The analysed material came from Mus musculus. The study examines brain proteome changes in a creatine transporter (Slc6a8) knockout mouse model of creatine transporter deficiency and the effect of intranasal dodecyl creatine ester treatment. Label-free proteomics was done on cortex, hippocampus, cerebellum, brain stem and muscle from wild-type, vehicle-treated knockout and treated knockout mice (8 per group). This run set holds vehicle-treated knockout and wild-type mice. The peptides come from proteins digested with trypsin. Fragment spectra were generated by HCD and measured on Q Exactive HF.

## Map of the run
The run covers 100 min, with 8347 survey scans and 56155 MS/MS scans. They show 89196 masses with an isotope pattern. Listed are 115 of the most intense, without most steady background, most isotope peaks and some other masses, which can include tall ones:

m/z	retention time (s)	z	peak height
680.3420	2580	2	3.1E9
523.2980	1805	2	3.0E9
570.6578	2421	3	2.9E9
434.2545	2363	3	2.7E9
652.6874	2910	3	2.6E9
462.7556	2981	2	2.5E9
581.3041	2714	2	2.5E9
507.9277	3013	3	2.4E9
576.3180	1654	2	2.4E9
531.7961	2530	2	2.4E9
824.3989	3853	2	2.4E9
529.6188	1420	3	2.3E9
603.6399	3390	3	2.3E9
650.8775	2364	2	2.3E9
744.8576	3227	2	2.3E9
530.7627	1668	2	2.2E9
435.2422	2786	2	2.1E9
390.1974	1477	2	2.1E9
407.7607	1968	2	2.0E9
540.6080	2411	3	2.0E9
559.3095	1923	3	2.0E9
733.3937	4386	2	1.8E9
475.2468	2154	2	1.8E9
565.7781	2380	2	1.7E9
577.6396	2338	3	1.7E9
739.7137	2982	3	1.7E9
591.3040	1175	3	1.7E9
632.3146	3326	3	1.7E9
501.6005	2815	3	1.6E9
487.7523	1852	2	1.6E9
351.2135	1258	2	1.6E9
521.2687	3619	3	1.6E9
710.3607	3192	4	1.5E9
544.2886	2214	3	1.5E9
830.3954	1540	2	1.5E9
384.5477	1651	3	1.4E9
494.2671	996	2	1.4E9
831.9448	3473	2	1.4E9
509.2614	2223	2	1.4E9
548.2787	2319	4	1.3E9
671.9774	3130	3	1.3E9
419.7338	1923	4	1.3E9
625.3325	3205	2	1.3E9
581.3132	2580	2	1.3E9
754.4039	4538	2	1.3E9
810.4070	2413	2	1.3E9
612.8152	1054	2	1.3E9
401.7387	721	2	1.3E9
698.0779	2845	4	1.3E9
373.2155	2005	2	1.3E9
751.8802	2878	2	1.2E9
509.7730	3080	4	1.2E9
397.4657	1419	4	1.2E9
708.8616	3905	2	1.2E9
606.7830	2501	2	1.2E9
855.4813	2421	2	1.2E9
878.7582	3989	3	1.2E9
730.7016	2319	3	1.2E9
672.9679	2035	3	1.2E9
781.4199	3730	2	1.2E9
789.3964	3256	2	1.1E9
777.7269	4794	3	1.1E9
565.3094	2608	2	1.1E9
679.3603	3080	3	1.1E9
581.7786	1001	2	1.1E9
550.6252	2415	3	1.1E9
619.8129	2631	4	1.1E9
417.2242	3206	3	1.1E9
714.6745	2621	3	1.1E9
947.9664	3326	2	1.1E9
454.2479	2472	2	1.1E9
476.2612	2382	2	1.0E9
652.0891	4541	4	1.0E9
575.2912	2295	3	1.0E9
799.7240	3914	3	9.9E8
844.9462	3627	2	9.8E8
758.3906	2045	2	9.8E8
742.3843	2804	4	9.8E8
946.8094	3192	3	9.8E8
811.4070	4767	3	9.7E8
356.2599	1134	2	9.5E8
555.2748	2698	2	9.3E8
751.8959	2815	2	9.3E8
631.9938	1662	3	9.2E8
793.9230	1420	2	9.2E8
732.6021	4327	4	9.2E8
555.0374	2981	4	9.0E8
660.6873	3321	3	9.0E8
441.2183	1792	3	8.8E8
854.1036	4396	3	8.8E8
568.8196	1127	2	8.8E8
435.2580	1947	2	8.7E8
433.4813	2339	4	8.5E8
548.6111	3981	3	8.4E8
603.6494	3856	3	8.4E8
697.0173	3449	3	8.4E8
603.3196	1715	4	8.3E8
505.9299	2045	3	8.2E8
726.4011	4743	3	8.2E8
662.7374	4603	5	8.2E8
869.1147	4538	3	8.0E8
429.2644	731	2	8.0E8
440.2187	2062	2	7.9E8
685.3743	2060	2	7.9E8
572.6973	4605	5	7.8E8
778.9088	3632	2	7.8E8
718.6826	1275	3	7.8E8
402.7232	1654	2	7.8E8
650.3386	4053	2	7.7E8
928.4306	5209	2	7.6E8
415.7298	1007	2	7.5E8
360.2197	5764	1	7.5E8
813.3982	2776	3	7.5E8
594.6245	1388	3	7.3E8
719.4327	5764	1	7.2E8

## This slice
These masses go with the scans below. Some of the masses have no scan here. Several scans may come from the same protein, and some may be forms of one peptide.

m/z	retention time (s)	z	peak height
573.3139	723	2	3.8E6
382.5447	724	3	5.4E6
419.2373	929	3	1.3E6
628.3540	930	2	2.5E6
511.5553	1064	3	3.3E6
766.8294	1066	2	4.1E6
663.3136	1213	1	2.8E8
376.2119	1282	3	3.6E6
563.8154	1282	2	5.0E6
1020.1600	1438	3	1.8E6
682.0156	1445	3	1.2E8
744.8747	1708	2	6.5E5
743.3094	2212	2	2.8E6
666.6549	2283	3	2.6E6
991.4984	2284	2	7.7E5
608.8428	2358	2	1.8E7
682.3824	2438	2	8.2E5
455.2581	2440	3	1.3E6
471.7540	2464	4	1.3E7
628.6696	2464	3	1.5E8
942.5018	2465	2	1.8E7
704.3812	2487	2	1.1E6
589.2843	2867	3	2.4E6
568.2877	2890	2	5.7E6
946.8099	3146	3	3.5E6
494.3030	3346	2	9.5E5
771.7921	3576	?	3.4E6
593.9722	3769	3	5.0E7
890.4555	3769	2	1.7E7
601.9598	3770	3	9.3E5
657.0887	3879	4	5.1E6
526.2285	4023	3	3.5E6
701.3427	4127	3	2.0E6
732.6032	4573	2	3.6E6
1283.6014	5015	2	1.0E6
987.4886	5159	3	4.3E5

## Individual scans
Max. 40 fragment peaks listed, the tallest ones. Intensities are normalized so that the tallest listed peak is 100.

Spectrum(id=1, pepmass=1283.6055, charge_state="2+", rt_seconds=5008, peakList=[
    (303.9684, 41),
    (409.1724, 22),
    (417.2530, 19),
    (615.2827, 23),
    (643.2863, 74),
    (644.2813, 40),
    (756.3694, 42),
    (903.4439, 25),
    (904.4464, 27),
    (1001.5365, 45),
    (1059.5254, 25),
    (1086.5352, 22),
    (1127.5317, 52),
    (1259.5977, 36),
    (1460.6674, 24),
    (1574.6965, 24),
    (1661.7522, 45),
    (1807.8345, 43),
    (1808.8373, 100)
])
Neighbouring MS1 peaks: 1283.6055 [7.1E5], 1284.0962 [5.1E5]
Top hit: LAPNSC(cam)LPATSRQMM(ox)ELSQEER selected as M+2
Match confidence: less likely
Could also be: LAPNSC(cam)LPATSRQM(ox)MELSQEER selected as M+2 (less likely)
Same sequence; the site is what is uncertain.
Protein: F-box only protein 40 (Fbxo40, P62932), if the peptide is right
Peak annotations (best match): 1808.8373 [y15] | 643.2863 [b6] | 756.3694 [b7 +L]

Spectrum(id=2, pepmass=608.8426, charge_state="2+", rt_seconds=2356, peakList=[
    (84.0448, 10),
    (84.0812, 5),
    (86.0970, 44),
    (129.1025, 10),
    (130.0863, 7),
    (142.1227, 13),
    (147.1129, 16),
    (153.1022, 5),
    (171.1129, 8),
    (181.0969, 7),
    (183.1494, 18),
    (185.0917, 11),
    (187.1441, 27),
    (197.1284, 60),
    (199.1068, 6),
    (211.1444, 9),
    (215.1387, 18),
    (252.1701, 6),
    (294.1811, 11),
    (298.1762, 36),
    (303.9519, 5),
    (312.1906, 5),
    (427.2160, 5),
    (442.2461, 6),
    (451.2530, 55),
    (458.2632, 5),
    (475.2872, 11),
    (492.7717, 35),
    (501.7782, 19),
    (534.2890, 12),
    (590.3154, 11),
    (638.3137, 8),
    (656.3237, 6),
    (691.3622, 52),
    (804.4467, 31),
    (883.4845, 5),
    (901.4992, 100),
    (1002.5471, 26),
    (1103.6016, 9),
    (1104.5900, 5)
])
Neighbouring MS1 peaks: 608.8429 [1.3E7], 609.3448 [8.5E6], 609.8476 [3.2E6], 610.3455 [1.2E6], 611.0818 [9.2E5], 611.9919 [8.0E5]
Top hit: ITTPLTDQTVK
Match confidence: almost certain
Protein: Myosin-binding protein C, slow-type (Mybpc1, A0A571BEN1)
Peak annotations: 147.1129 [y1 +K] | 475.2872 [y4 +QTV] | 590.3154 [y5 +D] | 691.3622 [y6 +T] | 804.4467 [y7 +L] | 901.4992 [y8 +P] | 451.2530 [y8^2+] | 1002.5471 [y9 +T] | 501.7782 [y9^2+] | 1103.6016 [y10 +T] | 215.1387 [b2 +IT] | 129.1025 [y1-H2O] | 130.0863 [y1-NH3] | 458.2632 [y4-NH3] | 883.4845 [y8-H2O] | 442.2461 [y8-H2O^2+] | 492.7717 [y9-H2O^2+] | 197.1284 [b2-H2O] | 298.1762 [b3-H2O] | 187.1441 [a2] | 171.1129 [internal TP-CO] | 181.0969 [internal TP-H2O] | 183.1494 [internal PL-CO] | 199.1068 [internal TP] | 211.1444 [internal PL] | 294.1811 [internal TPL-H2O] | 312.1906 [internal TPL] | 427.2160 [internal PLTD] | 656.3237 [internal PLTDQT] | 84.0448 [immonium Q-NH3] | 84.0812 [immonium K-NH3] | 86.0970 [immonium L/I]

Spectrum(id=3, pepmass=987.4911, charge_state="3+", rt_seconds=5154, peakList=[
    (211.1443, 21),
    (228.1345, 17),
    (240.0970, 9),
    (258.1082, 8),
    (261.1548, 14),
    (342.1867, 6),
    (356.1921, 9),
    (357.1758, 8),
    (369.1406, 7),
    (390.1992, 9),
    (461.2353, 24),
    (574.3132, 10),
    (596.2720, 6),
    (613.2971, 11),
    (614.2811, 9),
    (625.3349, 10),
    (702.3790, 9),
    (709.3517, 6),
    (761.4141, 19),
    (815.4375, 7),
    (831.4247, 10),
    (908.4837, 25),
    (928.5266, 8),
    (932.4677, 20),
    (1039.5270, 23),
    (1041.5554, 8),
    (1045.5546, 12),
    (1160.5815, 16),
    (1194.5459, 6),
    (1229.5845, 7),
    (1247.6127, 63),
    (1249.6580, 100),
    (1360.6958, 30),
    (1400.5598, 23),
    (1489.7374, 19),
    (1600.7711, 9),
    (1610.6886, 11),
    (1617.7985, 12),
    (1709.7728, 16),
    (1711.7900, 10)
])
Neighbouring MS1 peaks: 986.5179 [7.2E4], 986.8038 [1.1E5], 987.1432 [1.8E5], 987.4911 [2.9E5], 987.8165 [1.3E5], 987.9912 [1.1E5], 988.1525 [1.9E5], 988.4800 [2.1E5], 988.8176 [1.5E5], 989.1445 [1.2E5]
Top hit: IFH(cam)DLDMLTTVQEENEPVIYNRAR
Match confidence: less likely
Protein: Serine beta-lactamase-like protein LACTB, mitochondrial (Lactb, Q9EP89), if the peptide is right
Peak annotations: 1360.6958 [y11] | 1489.7374 [y12 +E] | 1617.7985 [y13 +Q] | 1600.7711 [b13] | 1711.7900 [b14-H2O]

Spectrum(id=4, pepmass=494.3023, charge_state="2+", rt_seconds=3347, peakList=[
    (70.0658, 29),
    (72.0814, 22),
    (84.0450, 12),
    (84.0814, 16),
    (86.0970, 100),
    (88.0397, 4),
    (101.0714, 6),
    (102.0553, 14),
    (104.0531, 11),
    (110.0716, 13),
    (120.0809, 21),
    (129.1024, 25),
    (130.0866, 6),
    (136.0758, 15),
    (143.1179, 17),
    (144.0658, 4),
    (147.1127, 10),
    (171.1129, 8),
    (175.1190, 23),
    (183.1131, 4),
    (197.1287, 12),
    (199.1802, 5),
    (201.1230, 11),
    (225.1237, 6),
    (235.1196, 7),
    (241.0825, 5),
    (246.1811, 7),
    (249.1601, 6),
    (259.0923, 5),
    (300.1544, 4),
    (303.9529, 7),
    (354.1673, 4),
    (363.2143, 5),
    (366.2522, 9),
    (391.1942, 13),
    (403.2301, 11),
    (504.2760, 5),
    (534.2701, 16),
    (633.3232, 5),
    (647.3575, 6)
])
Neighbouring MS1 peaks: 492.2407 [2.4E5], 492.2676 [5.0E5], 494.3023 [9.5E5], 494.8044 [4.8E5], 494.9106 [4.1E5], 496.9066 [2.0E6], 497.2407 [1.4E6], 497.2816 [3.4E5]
Top hit: LIKVHLDK + a sodium ion in place of a proton (+21.982 Da) (site open)
Match confidence: about even
Protein: Small ribosomal subunit protein eS7 (Rps7, P62082), if the peptide is right
Peak annotations: 147.1127 [y1 +K] | 534.2701 [y4 +HLD(na)] | 633.3232 [y5 +V] | 129.1024 [y1-H2O] | 130.0866 [y1-NH3] | 199.1802 [a2] | 72.0814 [immonium V] | 84.0814 [immonium K-NH3] | 86.0970 [immonium L/I] | 110.0716 [immonium H]

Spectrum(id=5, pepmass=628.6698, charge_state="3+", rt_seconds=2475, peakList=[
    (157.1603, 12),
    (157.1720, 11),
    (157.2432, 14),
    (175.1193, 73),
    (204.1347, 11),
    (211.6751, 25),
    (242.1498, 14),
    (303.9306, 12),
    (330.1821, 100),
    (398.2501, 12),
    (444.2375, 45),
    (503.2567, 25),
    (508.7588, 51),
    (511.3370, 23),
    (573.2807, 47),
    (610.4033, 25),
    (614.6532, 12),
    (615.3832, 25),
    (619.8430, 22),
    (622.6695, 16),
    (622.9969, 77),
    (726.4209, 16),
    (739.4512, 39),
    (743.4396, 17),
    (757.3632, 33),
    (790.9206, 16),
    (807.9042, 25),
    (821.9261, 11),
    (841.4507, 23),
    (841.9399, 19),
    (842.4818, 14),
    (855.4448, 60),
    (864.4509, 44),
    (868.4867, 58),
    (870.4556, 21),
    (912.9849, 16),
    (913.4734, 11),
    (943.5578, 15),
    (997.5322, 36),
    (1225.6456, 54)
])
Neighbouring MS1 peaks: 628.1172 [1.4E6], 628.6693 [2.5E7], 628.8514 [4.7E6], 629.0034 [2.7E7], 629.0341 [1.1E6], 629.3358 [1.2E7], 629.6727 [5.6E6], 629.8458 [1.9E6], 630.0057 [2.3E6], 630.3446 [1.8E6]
Top hit: RIQLVEEELDRAQER
Match confidence: almost certain
Protein: Tropomyosin alpha-1 chain (Tpm1, P58771) (or a close relative)
Peak annotations: 175.1193 [y1 +R] | 503.2567 [y4 +AQE] | 330.1821 [y5^2+ +R] | 444.2375 [y7^2+ +LD] | 508.7588 [y8^2+ +E] | 573.2807 [y9^2+ +E] | 807.9042 [y13^2+] | 864.4509 [y14^2+ +I] | 398.2501 [b3 +RIQ] | 511.3370 [b4 +L] | 610.4033 [b5 +V] | 739.4512 [b6 +E] | 868.4867 [b7 +E] | 997.5322 [b8 +E] | 1225.6456 [b10 +LD] | 790.9206 [b13^2+ +RAQ] | 855.4448 [b14^2+ +E] | 757.3632 [y6-NH3] | 622.6695 [precursor-H2O^3+] | 622.9969 [precursor-NH3^3+] | 242.1498 [internal IQ]

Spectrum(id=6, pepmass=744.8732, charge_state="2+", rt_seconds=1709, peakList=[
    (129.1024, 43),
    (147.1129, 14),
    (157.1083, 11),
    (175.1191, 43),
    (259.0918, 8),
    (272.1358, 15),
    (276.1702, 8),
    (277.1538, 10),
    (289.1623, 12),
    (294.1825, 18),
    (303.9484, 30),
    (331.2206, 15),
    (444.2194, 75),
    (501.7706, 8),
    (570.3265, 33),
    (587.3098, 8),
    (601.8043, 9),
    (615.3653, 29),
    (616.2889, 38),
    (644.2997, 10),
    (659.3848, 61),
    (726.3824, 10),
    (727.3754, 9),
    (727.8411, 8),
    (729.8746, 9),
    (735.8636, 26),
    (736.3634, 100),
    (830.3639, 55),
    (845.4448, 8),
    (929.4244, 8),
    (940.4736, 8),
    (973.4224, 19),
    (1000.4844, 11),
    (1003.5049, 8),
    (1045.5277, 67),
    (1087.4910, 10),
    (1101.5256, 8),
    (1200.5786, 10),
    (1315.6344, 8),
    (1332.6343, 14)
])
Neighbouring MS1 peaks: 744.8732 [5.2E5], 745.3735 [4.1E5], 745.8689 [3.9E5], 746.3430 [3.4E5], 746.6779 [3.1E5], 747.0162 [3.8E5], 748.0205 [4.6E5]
Top hit: KAT(fo)DAEADVASLNR
Match confidence: highly likely
Protein: Tropomyosin alpha-1 chain (Tpm1, P58771) (or a close relative)
Peak annotations: 175.1191 [y1 +R] | 289.1623 [y2 +N] | 659.3848 [y6] | 845.4448 [y8 +AD] | 1045.5277 [y10 +AE] | 929.4244 [b9] | 1087.4910 [b11 +AS] | 1200.5786 [b12 +L] | 157.1083 [y1-H2O] | 272.1358 [y2-NH3] | 735.8636 [precursor-H2O^2+] | 736.3634 [precursor-NH3^2+]

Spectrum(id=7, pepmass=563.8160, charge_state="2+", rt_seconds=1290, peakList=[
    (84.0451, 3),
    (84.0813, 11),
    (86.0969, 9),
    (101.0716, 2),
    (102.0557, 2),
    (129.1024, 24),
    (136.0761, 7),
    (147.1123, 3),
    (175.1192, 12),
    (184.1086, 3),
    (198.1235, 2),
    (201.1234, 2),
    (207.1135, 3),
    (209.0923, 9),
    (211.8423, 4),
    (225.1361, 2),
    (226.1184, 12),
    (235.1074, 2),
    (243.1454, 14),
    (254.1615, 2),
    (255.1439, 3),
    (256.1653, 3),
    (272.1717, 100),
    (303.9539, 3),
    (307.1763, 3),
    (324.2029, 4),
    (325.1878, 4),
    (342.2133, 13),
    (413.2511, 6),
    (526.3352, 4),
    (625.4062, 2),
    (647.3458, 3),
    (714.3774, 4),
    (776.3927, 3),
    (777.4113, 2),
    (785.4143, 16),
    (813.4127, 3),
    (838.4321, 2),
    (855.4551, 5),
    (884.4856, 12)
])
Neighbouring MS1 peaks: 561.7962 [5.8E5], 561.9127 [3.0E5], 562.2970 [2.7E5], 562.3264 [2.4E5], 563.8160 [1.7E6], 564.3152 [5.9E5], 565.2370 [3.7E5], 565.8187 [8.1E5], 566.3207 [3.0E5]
Top hit: NKVAIVDDPR
Match confidence: almost certain
Protein: Myosin-binding protein C, slow-type (Mybpc1, A0A571BEN1)
Peak annotations: 175.1192 [y1 +R] | 272.1717 [y2 +P] | 714.3774 [y6] | 785.4143 [y7 +A] | 884.4856 [y8 +V] | 243.1454 [b2 +NK] | 342.2133 [b3 +V] | 413.2511 [b4 +A] | 526.3352 [b5 +I] | 625.4062 [b6 +V] | 855.4551 [b8 +DD] | 254.1615 [y2-H2O] | 255.1439 [y2-NH3] | 225.1361 [b2-H2O] | 226.1184 [b2-NH3] | 324.2029 [b3-H2O] | 325.1878 [b3-NH3] | 838.4321 [b8-NH3] | 84.0813 [immonium K-NH3] | 86.0969 [immonium L/I]

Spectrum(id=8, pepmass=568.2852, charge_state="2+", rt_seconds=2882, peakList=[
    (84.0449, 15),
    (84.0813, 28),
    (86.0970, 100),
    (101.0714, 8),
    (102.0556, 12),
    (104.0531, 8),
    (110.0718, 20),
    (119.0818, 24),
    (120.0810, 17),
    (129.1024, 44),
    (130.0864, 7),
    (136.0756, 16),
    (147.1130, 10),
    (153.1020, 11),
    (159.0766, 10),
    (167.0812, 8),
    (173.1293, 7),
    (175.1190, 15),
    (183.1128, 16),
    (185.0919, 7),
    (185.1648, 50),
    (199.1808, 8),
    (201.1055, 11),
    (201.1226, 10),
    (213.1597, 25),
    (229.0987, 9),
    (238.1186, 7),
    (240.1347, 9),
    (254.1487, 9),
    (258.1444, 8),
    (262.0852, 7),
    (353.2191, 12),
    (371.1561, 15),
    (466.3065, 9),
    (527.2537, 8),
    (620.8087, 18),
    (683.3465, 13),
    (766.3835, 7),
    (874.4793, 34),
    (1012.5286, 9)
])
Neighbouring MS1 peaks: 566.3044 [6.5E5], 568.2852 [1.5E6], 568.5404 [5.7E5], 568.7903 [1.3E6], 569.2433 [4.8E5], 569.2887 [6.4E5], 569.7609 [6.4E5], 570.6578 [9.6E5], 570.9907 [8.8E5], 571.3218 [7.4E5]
Top hit: TC(cam)PFNIVER
Match confidence: about even
Protein: F-box only protein 40 (Fbxo40, P62932), if the peptide is right
Peak annotations: 175.1190 [y1 +R] | 874.4793 [y7] | 262.0852 [b2 +TC(cam)] | 84.0449 [immonium E-H2O] | 86.0970 [immonium L/I] | 102.0556 [immonium E] | 120.0810 [immonium F]

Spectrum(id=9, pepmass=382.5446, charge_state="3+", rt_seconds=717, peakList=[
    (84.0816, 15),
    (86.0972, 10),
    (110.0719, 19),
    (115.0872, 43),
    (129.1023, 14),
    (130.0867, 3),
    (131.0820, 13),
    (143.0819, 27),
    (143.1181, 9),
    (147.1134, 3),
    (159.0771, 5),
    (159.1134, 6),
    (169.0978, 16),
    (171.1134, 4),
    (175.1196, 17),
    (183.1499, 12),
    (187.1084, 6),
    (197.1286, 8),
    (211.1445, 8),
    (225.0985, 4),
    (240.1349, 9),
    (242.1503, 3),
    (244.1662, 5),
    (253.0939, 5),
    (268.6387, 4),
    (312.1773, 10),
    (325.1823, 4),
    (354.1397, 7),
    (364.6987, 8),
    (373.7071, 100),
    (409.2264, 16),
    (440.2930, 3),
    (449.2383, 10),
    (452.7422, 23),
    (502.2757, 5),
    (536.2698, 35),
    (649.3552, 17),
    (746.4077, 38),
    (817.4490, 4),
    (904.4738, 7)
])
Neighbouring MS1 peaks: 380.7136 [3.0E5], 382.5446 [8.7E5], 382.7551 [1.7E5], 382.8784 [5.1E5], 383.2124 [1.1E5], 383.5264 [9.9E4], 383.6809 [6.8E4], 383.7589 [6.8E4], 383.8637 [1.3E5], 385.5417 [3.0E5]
Top hit: AAVSAPLSHHR
Match confidence: almost certain
Protein: Histidine rich calcium binding protein (Hrc, G5E8J6)
Peak annotations: 175.1196 [y1 +R] | 312.1773 [y2 +H] | 449.2383 [y3 +H] | 536.2698 [y4 +S] | 268.6387 [y4^2+] | 649.3552 [y5 +L] | 325.1823 [y5^2+] | 746.4077 [y6 +P] | 373.7071 [y6^2+] | 817.4490 [y7 +A] | 409.2264 [y7^2+] | 904.4738 [y8 +S] | 452.7422 [y8^2+] | 502.2757 [y9^2+ +V] | 143.0819 [b2 +AA] | 242.1503 [b3 +V] | 364.6987 [y6-H2O^2+] | 115.0872 [a2] | 131.0820 [internal SA-CO] | 143.1181 [internal AV-CO] | 159.0771 [internal SA] | 159.1134 [internal VS-CO] | 169.0978 [internal AP] | 171.1134 [internal AV] | 183.1499 [internal PL-CO] | 187.1084 [internal VS] | 211.1445 [internal PL] | 225.0985 [internal SH] | 86.0972 [immonium L/I] | 110.0719 [immonium H]

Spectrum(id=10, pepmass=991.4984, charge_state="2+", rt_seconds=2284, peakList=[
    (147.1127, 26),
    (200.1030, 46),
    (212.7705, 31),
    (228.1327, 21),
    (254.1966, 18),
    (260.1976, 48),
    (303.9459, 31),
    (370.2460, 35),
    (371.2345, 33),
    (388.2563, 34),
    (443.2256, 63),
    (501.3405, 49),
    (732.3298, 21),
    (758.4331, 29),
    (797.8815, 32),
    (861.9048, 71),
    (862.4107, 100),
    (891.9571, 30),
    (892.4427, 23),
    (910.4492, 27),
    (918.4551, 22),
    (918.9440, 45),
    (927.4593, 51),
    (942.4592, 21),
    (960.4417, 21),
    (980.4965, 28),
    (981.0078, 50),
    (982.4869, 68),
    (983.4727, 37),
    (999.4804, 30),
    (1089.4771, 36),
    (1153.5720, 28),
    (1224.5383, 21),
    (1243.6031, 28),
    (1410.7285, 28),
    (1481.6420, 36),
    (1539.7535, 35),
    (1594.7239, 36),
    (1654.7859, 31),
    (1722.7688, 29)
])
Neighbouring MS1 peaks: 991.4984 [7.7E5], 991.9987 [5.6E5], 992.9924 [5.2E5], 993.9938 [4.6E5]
Top hit: AQKDEEKMEIQEIQLK plus a sodium ion in place of a proton (+21.982 Da), site not determined
Match confidence: highly likely
Protein: Tropomyosin alpha-1 chain (Tpm1, P58771)
Peak annotations: 147.1127 [y1 +K] | 260.1976 [y2 +L] | 388.2563 [y3 +Q] | 501.3405 [y4 +I] | 758.4331 [y6 +QE] | 1153.5720 [y9 +ME(na)I] | 1410.7285 [y11 +EK] | 1539.7535 [y12 +E] | 1654.7859 [y13 +D] | 891.9571 [y14^2+ +K] | 200.1030 [b2 +AQ] | 443.2256 [b4 +KD] | 960.4417 [b8] | 1224.5383 [b10 +E(na)I] | 1481.6420 [b12 +QE] | 1594.7239 [b13 +I] | 797.8815 [b13^2+] | 1722.7688 [b14 +Q] | 861.9048 [b14^2+] | 918.4551 [b15^2+ +L] | 370.2460 [y3-H2O] | 371.2345 [y3-NH3] | 732.3298 [b12-H2O^2+] | 982.4869 [precursor-H2O^2+] | 862.4107 [b14^2+ 13C]

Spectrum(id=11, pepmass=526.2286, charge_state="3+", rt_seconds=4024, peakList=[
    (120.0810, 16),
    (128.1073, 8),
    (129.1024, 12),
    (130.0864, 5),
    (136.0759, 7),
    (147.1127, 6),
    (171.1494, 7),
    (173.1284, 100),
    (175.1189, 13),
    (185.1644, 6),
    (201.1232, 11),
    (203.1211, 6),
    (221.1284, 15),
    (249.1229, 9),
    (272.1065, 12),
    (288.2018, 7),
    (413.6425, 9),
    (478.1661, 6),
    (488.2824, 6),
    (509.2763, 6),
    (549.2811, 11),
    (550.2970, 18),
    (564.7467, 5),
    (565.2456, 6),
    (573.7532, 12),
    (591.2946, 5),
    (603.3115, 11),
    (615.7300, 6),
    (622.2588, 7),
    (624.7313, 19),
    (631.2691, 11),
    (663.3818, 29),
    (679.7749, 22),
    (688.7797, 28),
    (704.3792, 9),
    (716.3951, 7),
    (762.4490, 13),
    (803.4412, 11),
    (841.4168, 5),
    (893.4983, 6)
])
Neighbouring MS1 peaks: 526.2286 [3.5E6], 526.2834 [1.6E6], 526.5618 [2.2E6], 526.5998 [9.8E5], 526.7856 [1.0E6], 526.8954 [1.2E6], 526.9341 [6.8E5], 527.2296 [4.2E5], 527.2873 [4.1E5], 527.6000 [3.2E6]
Top hit: SIDDLEDELYAQK with a calcium ion in place of two protons (+37.947 Da); the site is not settled
Match confidence: about even
Protein: Tropomyosin alpha-1 chain (Tpm1, P58771), if the peptide is right
Peak annotations: 147.1127 [y1 +K] | 509.2763 [y4 +YAQ] | 573.7532 [y9^2+] | 631.2691 [y10^2+ +D] | 688.7797 [y11^2+ +D] | 201.1232 [b2 +SI] | 129.1024 [y1-H2O] | 130.0864 [y1-NH3] | 564.7467 [y9-H2O^2+] | 565.2456 [y9-NH3^2+] | 622.2588 [y10-H2O^2+] | 679.7749 [y11-H2O^2+] | 173.1284 [a2] | 136.0759 [immonium Y]

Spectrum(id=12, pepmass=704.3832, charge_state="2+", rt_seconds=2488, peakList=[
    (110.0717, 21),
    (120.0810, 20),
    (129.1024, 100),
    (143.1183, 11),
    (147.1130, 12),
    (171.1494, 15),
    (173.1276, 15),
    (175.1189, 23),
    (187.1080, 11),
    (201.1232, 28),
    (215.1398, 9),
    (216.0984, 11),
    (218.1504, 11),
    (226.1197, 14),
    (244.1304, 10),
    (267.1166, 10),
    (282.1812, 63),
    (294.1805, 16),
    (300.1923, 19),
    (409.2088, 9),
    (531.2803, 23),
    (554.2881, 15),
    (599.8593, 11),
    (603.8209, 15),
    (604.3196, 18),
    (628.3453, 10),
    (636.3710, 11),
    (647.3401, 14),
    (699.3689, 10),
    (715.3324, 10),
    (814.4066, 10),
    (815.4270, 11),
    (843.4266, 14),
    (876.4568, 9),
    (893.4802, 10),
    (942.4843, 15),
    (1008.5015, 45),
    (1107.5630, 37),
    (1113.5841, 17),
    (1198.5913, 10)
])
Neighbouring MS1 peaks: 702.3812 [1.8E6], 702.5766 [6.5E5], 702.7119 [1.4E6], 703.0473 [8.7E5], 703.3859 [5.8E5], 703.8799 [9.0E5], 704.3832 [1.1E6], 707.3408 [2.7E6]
Top hit: TKFTIN(deam)GLPTDAK selected as M+1
Match confidence: about even
Could also be: TKFTINGLPTDAK selected as M+2 (less likely)
The 1 Da shift has two readings: isotope or deamidation.
Protein: Myosin-binding protein C, slow-type (Mybpc1, A0A571BEN1), if the peptide is right
Peak annotations (best match): 147.1130 [y1 +K] | 218.1504 [y2 +A] | 531.2803 [y5 +PTD] | 129.1024 [y1-H2O] | 201.1232 [y2-NH3] | 120.0810 [immonium F]

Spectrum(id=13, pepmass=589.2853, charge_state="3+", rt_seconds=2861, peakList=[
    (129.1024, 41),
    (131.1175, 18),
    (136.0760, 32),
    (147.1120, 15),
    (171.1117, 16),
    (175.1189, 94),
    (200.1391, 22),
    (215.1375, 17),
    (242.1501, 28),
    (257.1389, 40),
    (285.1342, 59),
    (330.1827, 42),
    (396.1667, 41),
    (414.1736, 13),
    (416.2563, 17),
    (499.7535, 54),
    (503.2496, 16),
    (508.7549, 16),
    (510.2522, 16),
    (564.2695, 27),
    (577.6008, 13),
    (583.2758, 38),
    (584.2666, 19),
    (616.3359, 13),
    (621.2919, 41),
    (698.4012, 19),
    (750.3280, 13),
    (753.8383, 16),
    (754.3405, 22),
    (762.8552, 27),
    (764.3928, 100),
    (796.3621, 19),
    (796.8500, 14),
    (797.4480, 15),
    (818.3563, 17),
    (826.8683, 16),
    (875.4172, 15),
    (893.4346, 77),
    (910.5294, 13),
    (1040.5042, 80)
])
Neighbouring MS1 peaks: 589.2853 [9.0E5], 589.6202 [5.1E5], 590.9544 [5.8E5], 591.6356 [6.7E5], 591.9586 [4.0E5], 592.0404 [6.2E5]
Against scan 5, this peptide measures about 118.15 Da lighter. The peaks in common include that scan's y1, y4, y5^2+ and y8^2+. Moved by the same mass, divided by the ion's charge: scan 5's b6 to 621.2919 (b5 here), b7 to 750.3280 (b6 here), b14^2+ to 796.3621 (b13^2+ here).
Top hit: IQLVEEELDRAQER with a calcium ion in place of two protons (+37.947 Da) (unlocalised)
Match confidence: highly likely
Protein: Tropomyosin alpha-1 chain (Tpm1, P58771) (or a close relative)
Peak annotations: 175.1189 [y1 +R] | 503.2496 [y4 +AQE] | 330.1827 [y5^2+ +R] | 508.7549 [y8^2+ +ELD] | 762.8552 [y12^2+] | 826.8683 [y13^2+ +Q] | 242.1501 [b2 +IQ] | 621.2919 [b5 +LVE(ca)] | 750.3280 [b6 +E] | 796.3621 [b13^2+] | 499.7535 [y8-H2O^2+] | 564.2695 [y9-H2O^2+] | 753.8383 [y12-H2O^2+] | 754.3405 [y12-NH3^2+] | 818.3563 [y13-NH3^2+] | 583.2758 [precursor-H2O^3+]

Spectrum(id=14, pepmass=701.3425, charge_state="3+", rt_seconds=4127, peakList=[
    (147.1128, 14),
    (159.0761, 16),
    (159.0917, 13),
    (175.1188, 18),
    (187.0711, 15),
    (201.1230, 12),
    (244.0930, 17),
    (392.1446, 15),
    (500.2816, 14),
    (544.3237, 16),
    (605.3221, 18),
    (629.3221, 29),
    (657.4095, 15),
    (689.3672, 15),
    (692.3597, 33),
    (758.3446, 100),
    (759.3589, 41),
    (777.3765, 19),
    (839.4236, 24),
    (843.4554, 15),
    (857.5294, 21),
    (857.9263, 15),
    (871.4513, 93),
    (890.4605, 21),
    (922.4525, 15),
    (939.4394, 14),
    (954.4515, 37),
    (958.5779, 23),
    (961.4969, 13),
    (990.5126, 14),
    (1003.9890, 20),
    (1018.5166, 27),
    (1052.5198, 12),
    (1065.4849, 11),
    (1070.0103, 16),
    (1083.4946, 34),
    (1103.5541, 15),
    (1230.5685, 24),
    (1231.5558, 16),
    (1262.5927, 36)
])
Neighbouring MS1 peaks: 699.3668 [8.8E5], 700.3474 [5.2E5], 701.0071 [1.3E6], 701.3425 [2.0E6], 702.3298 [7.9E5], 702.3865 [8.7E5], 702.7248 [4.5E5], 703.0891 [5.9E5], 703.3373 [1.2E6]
Top hit: RTEIEEIFEDFSSDKQK selected as M+1
Match confidence: almost certain
Protein: 1-phosphatidylinositol 4,5-bisphosphate phosphodiesterase delta-4 (Plcd4, Q8K3R3)
Peak annotations: 147.1128 [y1 +K] | 605.3221 [y5] | 692.3597 [y6 +S] | 839.4236 [y7 +F] | 954.4515 [y8 +D] | 1083.4946 [y9 +E] | 1230.5685 [y10 +F] | 857.9263 [y14^2+] | 500.2816 [b4] | 629.3221 [b5 +E] | 871.4513 [b7 +EI] | 1018.5166 [b8 +F] | 1262.5927 [b10 +ED] | 1065.4849 [y9-H2O] | 843.4554 [a7] | 392.1446 [internal FED]

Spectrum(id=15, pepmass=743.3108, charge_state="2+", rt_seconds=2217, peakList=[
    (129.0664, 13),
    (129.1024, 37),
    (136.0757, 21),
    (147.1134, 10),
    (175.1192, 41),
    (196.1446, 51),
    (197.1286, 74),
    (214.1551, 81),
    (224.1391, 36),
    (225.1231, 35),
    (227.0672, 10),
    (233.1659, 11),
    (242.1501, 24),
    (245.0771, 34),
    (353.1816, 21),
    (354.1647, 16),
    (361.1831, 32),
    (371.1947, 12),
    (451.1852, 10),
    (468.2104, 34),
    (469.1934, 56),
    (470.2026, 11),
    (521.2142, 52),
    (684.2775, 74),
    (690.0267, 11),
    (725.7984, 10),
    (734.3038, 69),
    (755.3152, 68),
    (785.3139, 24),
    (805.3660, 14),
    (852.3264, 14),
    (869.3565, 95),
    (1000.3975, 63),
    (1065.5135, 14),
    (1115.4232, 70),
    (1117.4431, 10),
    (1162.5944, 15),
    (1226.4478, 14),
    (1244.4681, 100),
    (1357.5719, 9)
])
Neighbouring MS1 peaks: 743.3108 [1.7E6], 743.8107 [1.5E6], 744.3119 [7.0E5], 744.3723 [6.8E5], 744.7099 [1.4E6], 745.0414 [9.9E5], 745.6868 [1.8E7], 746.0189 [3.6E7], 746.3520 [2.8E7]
Top hit: QLEDMNAYC(cam)GER
Match confidence: almost certain
Protein: Myosin-binding protein C, slow-type (Mybpc1, A0A571BEN1)
Peak annotations: 175.1192 [y1 +R] | 361.1831 [y3 +GE] | 521.2142 [y4 +C(cam)] | 684.2775 [y5 +Y] | 755.3152 [y6 +A] | 869.3565 [y7 +N] | 1000.3975 [y8 +M] | 1115.4232 [y9 +D] | 1244.4681 [y10 +E] | 242.1501 [b2 +QL] | 371.1947 [b3 +E] | 852.3264 [y7-NH3] | 1226.4478 [y10-H2O] | 224.1391 [b2-H2O] | 225.1231 [b2-NH3] | 353.1816 [b3-H2O] | 354.1647 [b3-NH3] | 468.2104 [b4-H2O] | 469.1934 [b4-NH3] | 785.3139 [b7-NH3] | 214.1551 [a2] | 734.3038 [precursor-H2O^2+] | 227.0672 [internal ED-H2O] | 245.0771 [internal ED] | 136.0757 [immonium Y]

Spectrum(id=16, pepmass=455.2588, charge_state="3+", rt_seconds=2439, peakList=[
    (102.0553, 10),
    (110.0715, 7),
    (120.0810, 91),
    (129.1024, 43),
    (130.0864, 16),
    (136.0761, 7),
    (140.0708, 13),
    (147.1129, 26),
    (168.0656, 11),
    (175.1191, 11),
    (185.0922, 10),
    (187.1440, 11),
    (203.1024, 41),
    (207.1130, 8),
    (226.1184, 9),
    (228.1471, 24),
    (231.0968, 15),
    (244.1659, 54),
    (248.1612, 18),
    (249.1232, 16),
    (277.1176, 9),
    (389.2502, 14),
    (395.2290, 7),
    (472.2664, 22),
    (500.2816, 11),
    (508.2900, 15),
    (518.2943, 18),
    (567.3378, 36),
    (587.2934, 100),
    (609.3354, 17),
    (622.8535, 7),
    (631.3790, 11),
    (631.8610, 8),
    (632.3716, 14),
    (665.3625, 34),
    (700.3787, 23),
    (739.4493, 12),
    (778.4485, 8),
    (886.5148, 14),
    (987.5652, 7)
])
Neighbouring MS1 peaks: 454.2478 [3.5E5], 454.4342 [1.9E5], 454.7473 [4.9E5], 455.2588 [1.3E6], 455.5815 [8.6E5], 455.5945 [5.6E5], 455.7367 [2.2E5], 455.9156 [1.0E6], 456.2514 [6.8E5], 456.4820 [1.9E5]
Top hit: TETIRPASIFTK
Match confidence: highly likely
Protein: Carnitine O-palmitoyltransferase 2, mitochondrial (Cpt2, P52825)
Peak annotations: 147.1129 [y1 +K] | 248.1612 [y2 +T] | 395.2290 [y3 +F] | 567.3378 [y10^2+] | 631.8610 [y11^2+ +E] | 231.0968 [b2 +TE] | 609.3354 [b11^2+] | 129.1024 [y1-H2O] | 130.0864 [y1-NH3] | 622.8535 [y11-H2O^2+] | 203.1024 [a2] | 500.2816 [internal ETIR] | 102.0553 [immonium E] | 120.0810 [immonium F]
Looks chimeric with: RAPFDLFENKK (3+, m/z 455.58): 228.1471 [b2] | 389.2502 [y3] | 472.2664 [b4] | 518.2943 [y4] | 587.2934 [b5] | 665.3625 [y5] | 700.3787 [b6] | 778.4485 [y6]

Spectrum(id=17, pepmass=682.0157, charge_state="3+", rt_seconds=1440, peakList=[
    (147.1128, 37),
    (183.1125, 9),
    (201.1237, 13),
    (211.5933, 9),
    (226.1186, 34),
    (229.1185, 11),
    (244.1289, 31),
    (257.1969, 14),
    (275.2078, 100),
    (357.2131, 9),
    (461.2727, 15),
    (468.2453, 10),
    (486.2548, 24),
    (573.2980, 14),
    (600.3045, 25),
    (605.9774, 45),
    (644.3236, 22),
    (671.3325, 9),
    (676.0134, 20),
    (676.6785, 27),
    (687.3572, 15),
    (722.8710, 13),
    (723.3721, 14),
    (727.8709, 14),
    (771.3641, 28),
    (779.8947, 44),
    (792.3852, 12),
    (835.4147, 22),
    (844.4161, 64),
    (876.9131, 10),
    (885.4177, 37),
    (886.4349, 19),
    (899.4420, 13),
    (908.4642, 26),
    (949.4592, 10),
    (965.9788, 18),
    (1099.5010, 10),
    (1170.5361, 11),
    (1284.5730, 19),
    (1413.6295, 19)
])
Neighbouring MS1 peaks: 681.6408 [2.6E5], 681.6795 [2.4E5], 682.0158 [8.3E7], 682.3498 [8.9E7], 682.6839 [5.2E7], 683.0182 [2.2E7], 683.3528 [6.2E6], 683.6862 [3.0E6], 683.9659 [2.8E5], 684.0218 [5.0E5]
Top hit: unidentified

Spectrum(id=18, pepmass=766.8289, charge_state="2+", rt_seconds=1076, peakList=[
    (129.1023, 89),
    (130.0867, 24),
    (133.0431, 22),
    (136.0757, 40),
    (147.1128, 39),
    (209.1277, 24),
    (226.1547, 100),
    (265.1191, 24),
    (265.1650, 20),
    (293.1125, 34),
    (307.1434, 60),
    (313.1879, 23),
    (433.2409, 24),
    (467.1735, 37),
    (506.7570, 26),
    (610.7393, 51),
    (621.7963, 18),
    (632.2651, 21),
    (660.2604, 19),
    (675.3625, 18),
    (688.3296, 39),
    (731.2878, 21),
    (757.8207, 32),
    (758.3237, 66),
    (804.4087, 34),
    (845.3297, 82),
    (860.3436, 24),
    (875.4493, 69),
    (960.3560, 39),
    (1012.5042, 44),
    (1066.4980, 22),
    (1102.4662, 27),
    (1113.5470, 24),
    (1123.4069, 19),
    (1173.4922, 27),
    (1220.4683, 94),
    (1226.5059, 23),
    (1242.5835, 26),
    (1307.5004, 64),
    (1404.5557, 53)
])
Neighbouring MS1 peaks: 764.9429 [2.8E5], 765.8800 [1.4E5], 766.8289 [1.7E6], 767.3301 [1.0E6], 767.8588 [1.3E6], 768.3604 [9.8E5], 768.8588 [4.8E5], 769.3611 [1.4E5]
Top hit: KPSPYDGGTYC(cam)C(cam)K
Match confidence: almost certain
Protein: Myosin-binding protein C, slow-type (Mybpc1, A0A571BEN1)
Peak annotations: 147.1128 [y1 +K] | 307.1434 [y2 +C(cam)] | 467.1735 [y3 +C(cam)] | 731.2878 [y5 +TY] | 845.3297 [y7 +GG] | 960.3560 [y8 +D] | 1123.4069 [y9 +Y] | 1220.4683 [y10 +P] | 610.7393 [y10^2+] | 1307.5004 [y11 +S] | 1404.5557 [y12 +P] | 226.1547 [b2 +KP] | 313.1879 [b3 +S] | 688.3296 [b6 +PYD] | 1226.5059 [b11] | 129.1023 [y1-H2O] | 130.0867 [y1-NH3] | 209.1277 [b2-NH3] | 757.8207 [precursor-H2O^2+] | 758.3237 [precursor-NH3^2+] | 265.1191 [internal TY] | 133.0431 [immonium C(cam)] | 136.0757 [immonium Y]

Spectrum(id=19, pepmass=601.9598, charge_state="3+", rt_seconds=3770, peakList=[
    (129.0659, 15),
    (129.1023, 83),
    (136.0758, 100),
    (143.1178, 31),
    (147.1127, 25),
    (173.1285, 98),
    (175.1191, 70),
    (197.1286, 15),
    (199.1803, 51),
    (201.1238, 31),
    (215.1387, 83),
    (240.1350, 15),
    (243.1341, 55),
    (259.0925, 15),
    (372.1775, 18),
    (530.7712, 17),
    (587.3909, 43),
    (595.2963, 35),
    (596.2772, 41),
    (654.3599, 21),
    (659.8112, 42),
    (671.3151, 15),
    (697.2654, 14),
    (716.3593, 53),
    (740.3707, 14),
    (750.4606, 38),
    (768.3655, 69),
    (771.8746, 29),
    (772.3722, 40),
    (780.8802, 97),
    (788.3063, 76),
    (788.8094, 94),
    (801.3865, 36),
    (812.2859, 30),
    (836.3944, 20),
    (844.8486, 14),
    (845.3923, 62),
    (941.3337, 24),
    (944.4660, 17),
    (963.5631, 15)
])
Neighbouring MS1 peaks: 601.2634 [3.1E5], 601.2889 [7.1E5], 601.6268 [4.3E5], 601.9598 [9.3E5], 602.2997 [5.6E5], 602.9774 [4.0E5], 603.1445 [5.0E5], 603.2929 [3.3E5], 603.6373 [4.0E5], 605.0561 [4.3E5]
Top hit: SIDDLEDELYAQKLK with an aluminium ion in place of three protons (+23.958 Da); the site is not settled
Match confidence: highly likely
Could also be: IEELEEEIEAERASR selected as M+1 (less likely)
More than one sequence is compatible with the scan.
Protein: Tropomyosin alpha-1 chain (Tpm1, P58771)
Peak annotations (best match): 147.1127 [y1 +K] | 587.3909 [y5] | 750.4606 [y6 +Y] | 201.1238 [b2 +SI] | 697.2654 [b6] | 812.2859 [b7 +D] | 941.3337 [b8 +E] | 129.1023 [y1-H2O] | 173.1285 [a2] | 596.2772 [precursor-NH3^3+] | 136.0758 [immonium Y]

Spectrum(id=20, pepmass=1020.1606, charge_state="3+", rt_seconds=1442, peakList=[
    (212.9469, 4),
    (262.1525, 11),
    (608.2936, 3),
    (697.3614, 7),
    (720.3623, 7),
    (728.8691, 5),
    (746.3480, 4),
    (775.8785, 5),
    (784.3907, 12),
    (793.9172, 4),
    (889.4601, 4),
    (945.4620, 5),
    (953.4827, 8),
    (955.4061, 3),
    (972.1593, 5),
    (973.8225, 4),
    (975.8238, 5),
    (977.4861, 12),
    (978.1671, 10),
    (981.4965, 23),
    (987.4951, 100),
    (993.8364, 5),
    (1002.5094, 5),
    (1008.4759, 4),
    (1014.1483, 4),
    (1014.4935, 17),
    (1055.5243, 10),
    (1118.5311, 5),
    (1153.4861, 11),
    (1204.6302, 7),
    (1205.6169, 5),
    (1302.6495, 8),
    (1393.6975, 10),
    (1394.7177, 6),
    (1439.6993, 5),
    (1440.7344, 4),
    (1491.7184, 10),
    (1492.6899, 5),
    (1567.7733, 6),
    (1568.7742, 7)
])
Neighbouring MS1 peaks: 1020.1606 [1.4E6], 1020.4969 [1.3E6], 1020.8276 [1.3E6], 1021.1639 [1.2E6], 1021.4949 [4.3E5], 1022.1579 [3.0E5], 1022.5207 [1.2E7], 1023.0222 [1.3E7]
Top hit: QGHREPVQGEIAHQPLQPTGPSS(ph)RESR
Match confidence: about even
Could also be: QGHREPVQGEIAHQPLQPTGPS(ph)SRESR (less likely); QGHREPVQGEIAHQPLQPTGPSSRES(ph)R (less likely)
Same sequence; the site is what is uncertain.
Protein: Histidine rich calcium binding protein (Hrc, G5E8J6), if the peptide is right
Peak annotations (best match): 262.1525 [y2 +SR] | 955.4061 [y8] | 1153.4861 [y10 +PT] | 1491.7184 [y13 +PLQ] | 746.3480 [y13^2+] | 608.2936 [b5] | 1118.5311 [b10] | 1302.6495 [b12 +IA] | 1439.6993 [b13 +H] | 720.3623 [b13^2+] | 1567.7733 [b14 +Q] | 784.3907 [b14^2+] | 889.4601 [b16^2+ +PL] | 953.4827 [b17^2+ +Q] | 1055.5243 [y10-H3PO4] | 1393.6975 [y13-H3PO4] | 697.3614 [y13-H3PO4^2+] | 775.8785 [b14-NH3^2+] | 987.4951 [precursor-H3PO4^3+] | 1014.1483 [precursor-H2O^3+] | 1014.4935 [precursor-NH3^3+] | 1568.7742 [b14 13C]

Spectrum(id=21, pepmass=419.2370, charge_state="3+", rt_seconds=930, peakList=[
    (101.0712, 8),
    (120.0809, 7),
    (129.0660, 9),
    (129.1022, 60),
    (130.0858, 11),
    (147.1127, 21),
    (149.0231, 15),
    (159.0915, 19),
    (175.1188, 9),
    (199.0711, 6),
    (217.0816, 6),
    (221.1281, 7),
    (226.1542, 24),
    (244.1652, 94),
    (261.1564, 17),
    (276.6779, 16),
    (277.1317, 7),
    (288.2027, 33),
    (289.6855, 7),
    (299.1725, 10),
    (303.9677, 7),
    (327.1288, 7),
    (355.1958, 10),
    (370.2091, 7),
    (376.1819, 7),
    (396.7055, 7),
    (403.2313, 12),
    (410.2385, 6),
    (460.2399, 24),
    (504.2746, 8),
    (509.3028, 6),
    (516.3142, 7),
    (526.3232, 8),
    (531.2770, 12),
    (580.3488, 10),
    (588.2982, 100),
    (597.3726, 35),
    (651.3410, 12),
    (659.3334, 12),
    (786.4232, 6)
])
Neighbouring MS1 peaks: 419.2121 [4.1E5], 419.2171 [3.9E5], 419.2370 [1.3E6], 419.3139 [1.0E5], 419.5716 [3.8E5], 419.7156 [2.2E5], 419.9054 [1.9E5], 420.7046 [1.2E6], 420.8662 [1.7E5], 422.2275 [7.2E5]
Top hit: VKAINAAGASEPK
Match confidence: almost certain
Protein: Myosin-binding protein C, slow-type (Mybpc1, A0A571BEN1)
Peak annotations: 147.1127 [y1 +K] | 244.1652 [y2 +P] | 460.2399 [y4 +SE] | 531.2770 [y5 +A] | 588.2982 [y6 +G] | 659.3334 [y7 +A] | 597.3726 [b6] | 129.1022 [y1-H2O] | 130.0858 [y1-NH3] | 226.1542 [y2-H2O] | 355.1958 [y3-H2O] | 509.3028 [b5-NH3] | 580.3488 [b6-NH3] | 101.0712 [internal AG-CO] | 129.0660 [internal AG] | 199.0711 [internal SE-H2O] | 217.0816 [internal SE] | 299.1725 [internal AIN] | 370.2091 [internal AINA]

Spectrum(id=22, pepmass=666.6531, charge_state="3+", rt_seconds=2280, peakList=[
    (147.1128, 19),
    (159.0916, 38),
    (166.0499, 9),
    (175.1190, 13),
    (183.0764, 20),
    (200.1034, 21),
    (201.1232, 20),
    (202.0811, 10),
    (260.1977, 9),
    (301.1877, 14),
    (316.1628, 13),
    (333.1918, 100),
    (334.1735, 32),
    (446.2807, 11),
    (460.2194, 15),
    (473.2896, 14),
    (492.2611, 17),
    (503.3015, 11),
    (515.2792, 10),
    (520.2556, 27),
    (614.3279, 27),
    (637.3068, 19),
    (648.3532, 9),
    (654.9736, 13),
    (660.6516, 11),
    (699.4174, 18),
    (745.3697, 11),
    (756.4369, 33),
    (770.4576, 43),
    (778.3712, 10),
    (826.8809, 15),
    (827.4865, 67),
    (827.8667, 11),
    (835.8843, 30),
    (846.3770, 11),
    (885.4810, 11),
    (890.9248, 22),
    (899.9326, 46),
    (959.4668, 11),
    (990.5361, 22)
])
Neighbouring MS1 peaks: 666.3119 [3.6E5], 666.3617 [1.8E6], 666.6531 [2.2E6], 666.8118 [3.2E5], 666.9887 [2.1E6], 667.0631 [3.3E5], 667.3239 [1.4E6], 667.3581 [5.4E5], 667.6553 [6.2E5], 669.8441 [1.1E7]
Top hit: AQKDEEKMEIQEIQLK plus a calcium ion in place of two protons (+37.947 Da), site not determined
Match confidence: about even
Protein: Tropomyosin alpha-1 chain (Tpm1, P58771), if the peptide is right
Peak annotations: 147.1128 [y1 +K] | 260.1977 [y2 +L] | 778.3712 [y12^2+] | 835.8843 [y13^2+ +D] | 899.9326 [y14^2+ +K] | 200.1034 [b2 +AQ] | 826.8809 [y13-H2O^2+] | 890.9248 [y14-H2O^2+] | 183.0764 [b2-NH3] | 660.6516 [precursor-H2O^3+]

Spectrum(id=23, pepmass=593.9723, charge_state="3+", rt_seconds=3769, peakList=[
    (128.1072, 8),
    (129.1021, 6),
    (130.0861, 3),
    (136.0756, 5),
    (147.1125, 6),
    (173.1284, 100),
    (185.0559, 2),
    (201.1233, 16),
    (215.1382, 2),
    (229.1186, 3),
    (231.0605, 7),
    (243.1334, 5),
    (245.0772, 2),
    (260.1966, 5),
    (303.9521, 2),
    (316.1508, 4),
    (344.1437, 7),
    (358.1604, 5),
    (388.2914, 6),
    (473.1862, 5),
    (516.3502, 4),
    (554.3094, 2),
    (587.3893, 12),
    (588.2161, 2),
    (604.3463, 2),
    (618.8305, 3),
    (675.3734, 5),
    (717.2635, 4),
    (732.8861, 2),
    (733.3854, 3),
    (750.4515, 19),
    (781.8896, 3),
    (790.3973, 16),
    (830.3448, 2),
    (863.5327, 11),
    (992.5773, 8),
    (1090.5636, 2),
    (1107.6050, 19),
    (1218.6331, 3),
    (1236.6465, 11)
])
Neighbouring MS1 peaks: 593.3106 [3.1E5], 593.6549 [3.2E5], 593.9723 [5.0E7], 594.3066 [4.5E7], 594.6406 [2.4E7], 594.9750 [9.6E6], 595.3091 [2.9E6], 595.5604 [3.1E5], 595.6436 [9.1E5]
Compared with scan 19, the neutral mass is about 23.96 Da lighter. Recurring here: that scan's b2, y1, y5 and y6.
Top hit: SIDDLEDELYAQKLK
Match confidence: almost certain
Protein: Tropomyosin alpha-1 chain (Tpm1, P58771)
Peak annotations: 147.1125 [y1 +K] | 260.1966 [y2 +L] | 388.2914 [y3 +K] | 516.3502 [y4 +Q] | 587.3893 [y5 +A] | 750.4515 [y6 +Y] | 863.5327 [y7 +L] | 992.5773 [y8 +E] | 1107.6050 [y9 +D] | 554.3094 [y9^2+] | 1236.6465 [y10 +E] | 618.8305 [y10^2+] | 675.3734 [y11^2+ +L] | 732.8861 [y12^2+ +D] | 790.3973 [y13^2+ +D] | 201.1233 [b2 +SI] | 316.1508 [b3 +D] | 129.1021 [y1-H2O] | 130.0861 [y1-NH3] | 1218.6331 [y10-H2O] | 781.8896 [y13-NH3^2+] | 173.1284 [a2] | 215.1382 [internal LE-CO] | 229.1186 [internal ID] | 231.0605 [internal DD] | 243.1334 [internal LE] | 245.0772 [internal ED] | 344.1437 [internal IDD] | 358.1604 [internal DLE] | 473.1862 [internal DDLE] | 136.0756 [immonium Y] | 733.3854 [y12^2+ 13C]

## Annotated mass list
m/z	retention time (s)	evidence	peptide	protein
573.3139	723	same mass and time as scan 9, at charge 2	AAVSAPLSHHR	Hrc
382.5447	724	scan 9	AAVSAPLSHHR	Hrc
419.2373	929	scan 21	VKAINAAGASEPK	Mybpc1
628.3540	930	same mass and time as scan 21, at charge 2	VKAINAAGASEPK	Mybpc1
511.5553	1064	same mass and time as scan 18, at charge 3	KPSPYDGGTYC(cam)C(cam)K	Mybpc1
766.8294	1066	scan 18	KPSPYDGGTYC(cam)C(cam)K	Mybpc1
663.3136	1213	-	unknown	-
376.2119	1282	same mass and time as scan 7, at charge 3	NKVAIVDDPR	Mybpc1
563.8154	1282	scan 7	NKVAIVDDPR	Mybpc1
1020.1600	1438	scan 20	QGHREPVQGEIAHQPLQPTGPSS(ph)RESR (only a guess)	Hrc, if the peptide is right
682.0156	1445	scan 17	unknown	-
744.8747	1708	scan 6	KAT(fo)DAEADVASLNR	Tpm1 (or a close relative)
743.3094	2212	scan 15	QLEDMNAYC(cam)GER	Mybpc1
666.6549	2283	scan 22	AQKDEEKMEIQEIQLK and a calcium ion in place of two protons (+37.947 Da), position not fixed by the fragments (only a guess)	Tpm1, if the peptide is right
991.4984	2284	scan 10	AQKDEEKMEIQEIQLK with a sodium ion in place of a proton (+21.982 Da); the site is not settled	Tpm1
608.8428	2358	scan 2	ITTPLTDQTVK	Mybpc1
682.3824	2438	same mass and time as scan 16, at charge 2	TETIRPASIFTK	Cpt2
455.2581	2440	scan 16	TETIRPASIFTK	Cpt2
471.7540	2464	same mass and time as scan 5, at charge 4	RIQLVEEELDRAQER	Tpm1 (or a close relative)
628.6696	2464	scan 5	RIQLVEEELDRAQER	Tpm1 (or a close relative)
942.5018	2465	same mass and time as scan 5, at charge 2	RIQLVEEELDRAQER	Tpm1 (or a close relative)
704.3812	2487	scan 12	TKFTIN(deam)GLPTDAK selected as M+1 (only a guess)	Mybpc1, if the peptide is right
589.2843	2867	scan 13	IQLVEEELDRAQER and a calcium ion in place of two protons (+37.947 Da), position not fixed by the fragments	Tpm1 (or a close relative)
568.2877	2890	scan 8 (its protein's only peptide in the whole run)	TC(cam)PFNIVER (only a guess)	Fbxo40, if the peptide is right (rests on one peptide)
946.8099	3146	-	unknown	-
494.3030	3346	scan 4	LIKVHLDK and a sodium ion in place of a proton (+21.982 Da), position not fixed by the fragments (only a guess)	Rps7, if the peptide is right
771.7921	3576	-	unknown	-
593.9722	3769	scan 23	SIDDLEDELYAQKLK	Tpm1
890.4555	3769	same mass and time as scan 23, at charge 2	SIDDLEDELYAQKLK	Tpm1
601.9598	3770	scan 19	SIDDLEDELYAQKLK, carrying an aluminium ion in place of three protons (+23.958 Da) at an undetermined site	Tpm1
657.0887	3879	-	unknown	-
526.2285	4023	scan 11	SIDDLEDELYAQK with a calcium ion in place of two protons (+37.947 Da) (unlocalised) (only a guess)	Tpm1, if the peptide is right
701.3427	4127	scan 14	RTEIEEIFEDFSSDKQK selected as M+1	Plcd4
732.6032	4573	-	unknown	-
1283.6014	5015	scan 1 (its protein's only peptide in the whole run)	LAPNSC(cam)LPATSRQMM(ox)ELSQEER selected as M+2 (only a guess)	Fbxo40, if the peptide is right (rests on one peptide)
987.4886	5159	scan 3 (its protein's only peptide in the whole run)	IFH(cam)DLDMLTTVQEENEPVIYNRAR (only a guess)	Lactb, if the peptide is right (rests on one peptide)

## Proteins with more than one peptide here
- Scans 2, 7, 15, 18 and 21: 5 peptides of Myosin-binding protein C, slow-type (Mybpc1, A0A571BEN1). These scans cover residues 334-345, 422-432, 779-791, 1052-1061 and 1077-1089 of its 1139 residues. Scan 12 may belong here too.
- Scans 5, 6, 10, 13, 19 and 23: 5 peptides of Tropomyosin alpha-1 chain (Tpm1, P58771). These scans cover residues 77-105, 134-149 and 252-266 of its 284 residues. 3 of the peptides could also come from a close relative. Scans 11 and 22 may belong here too.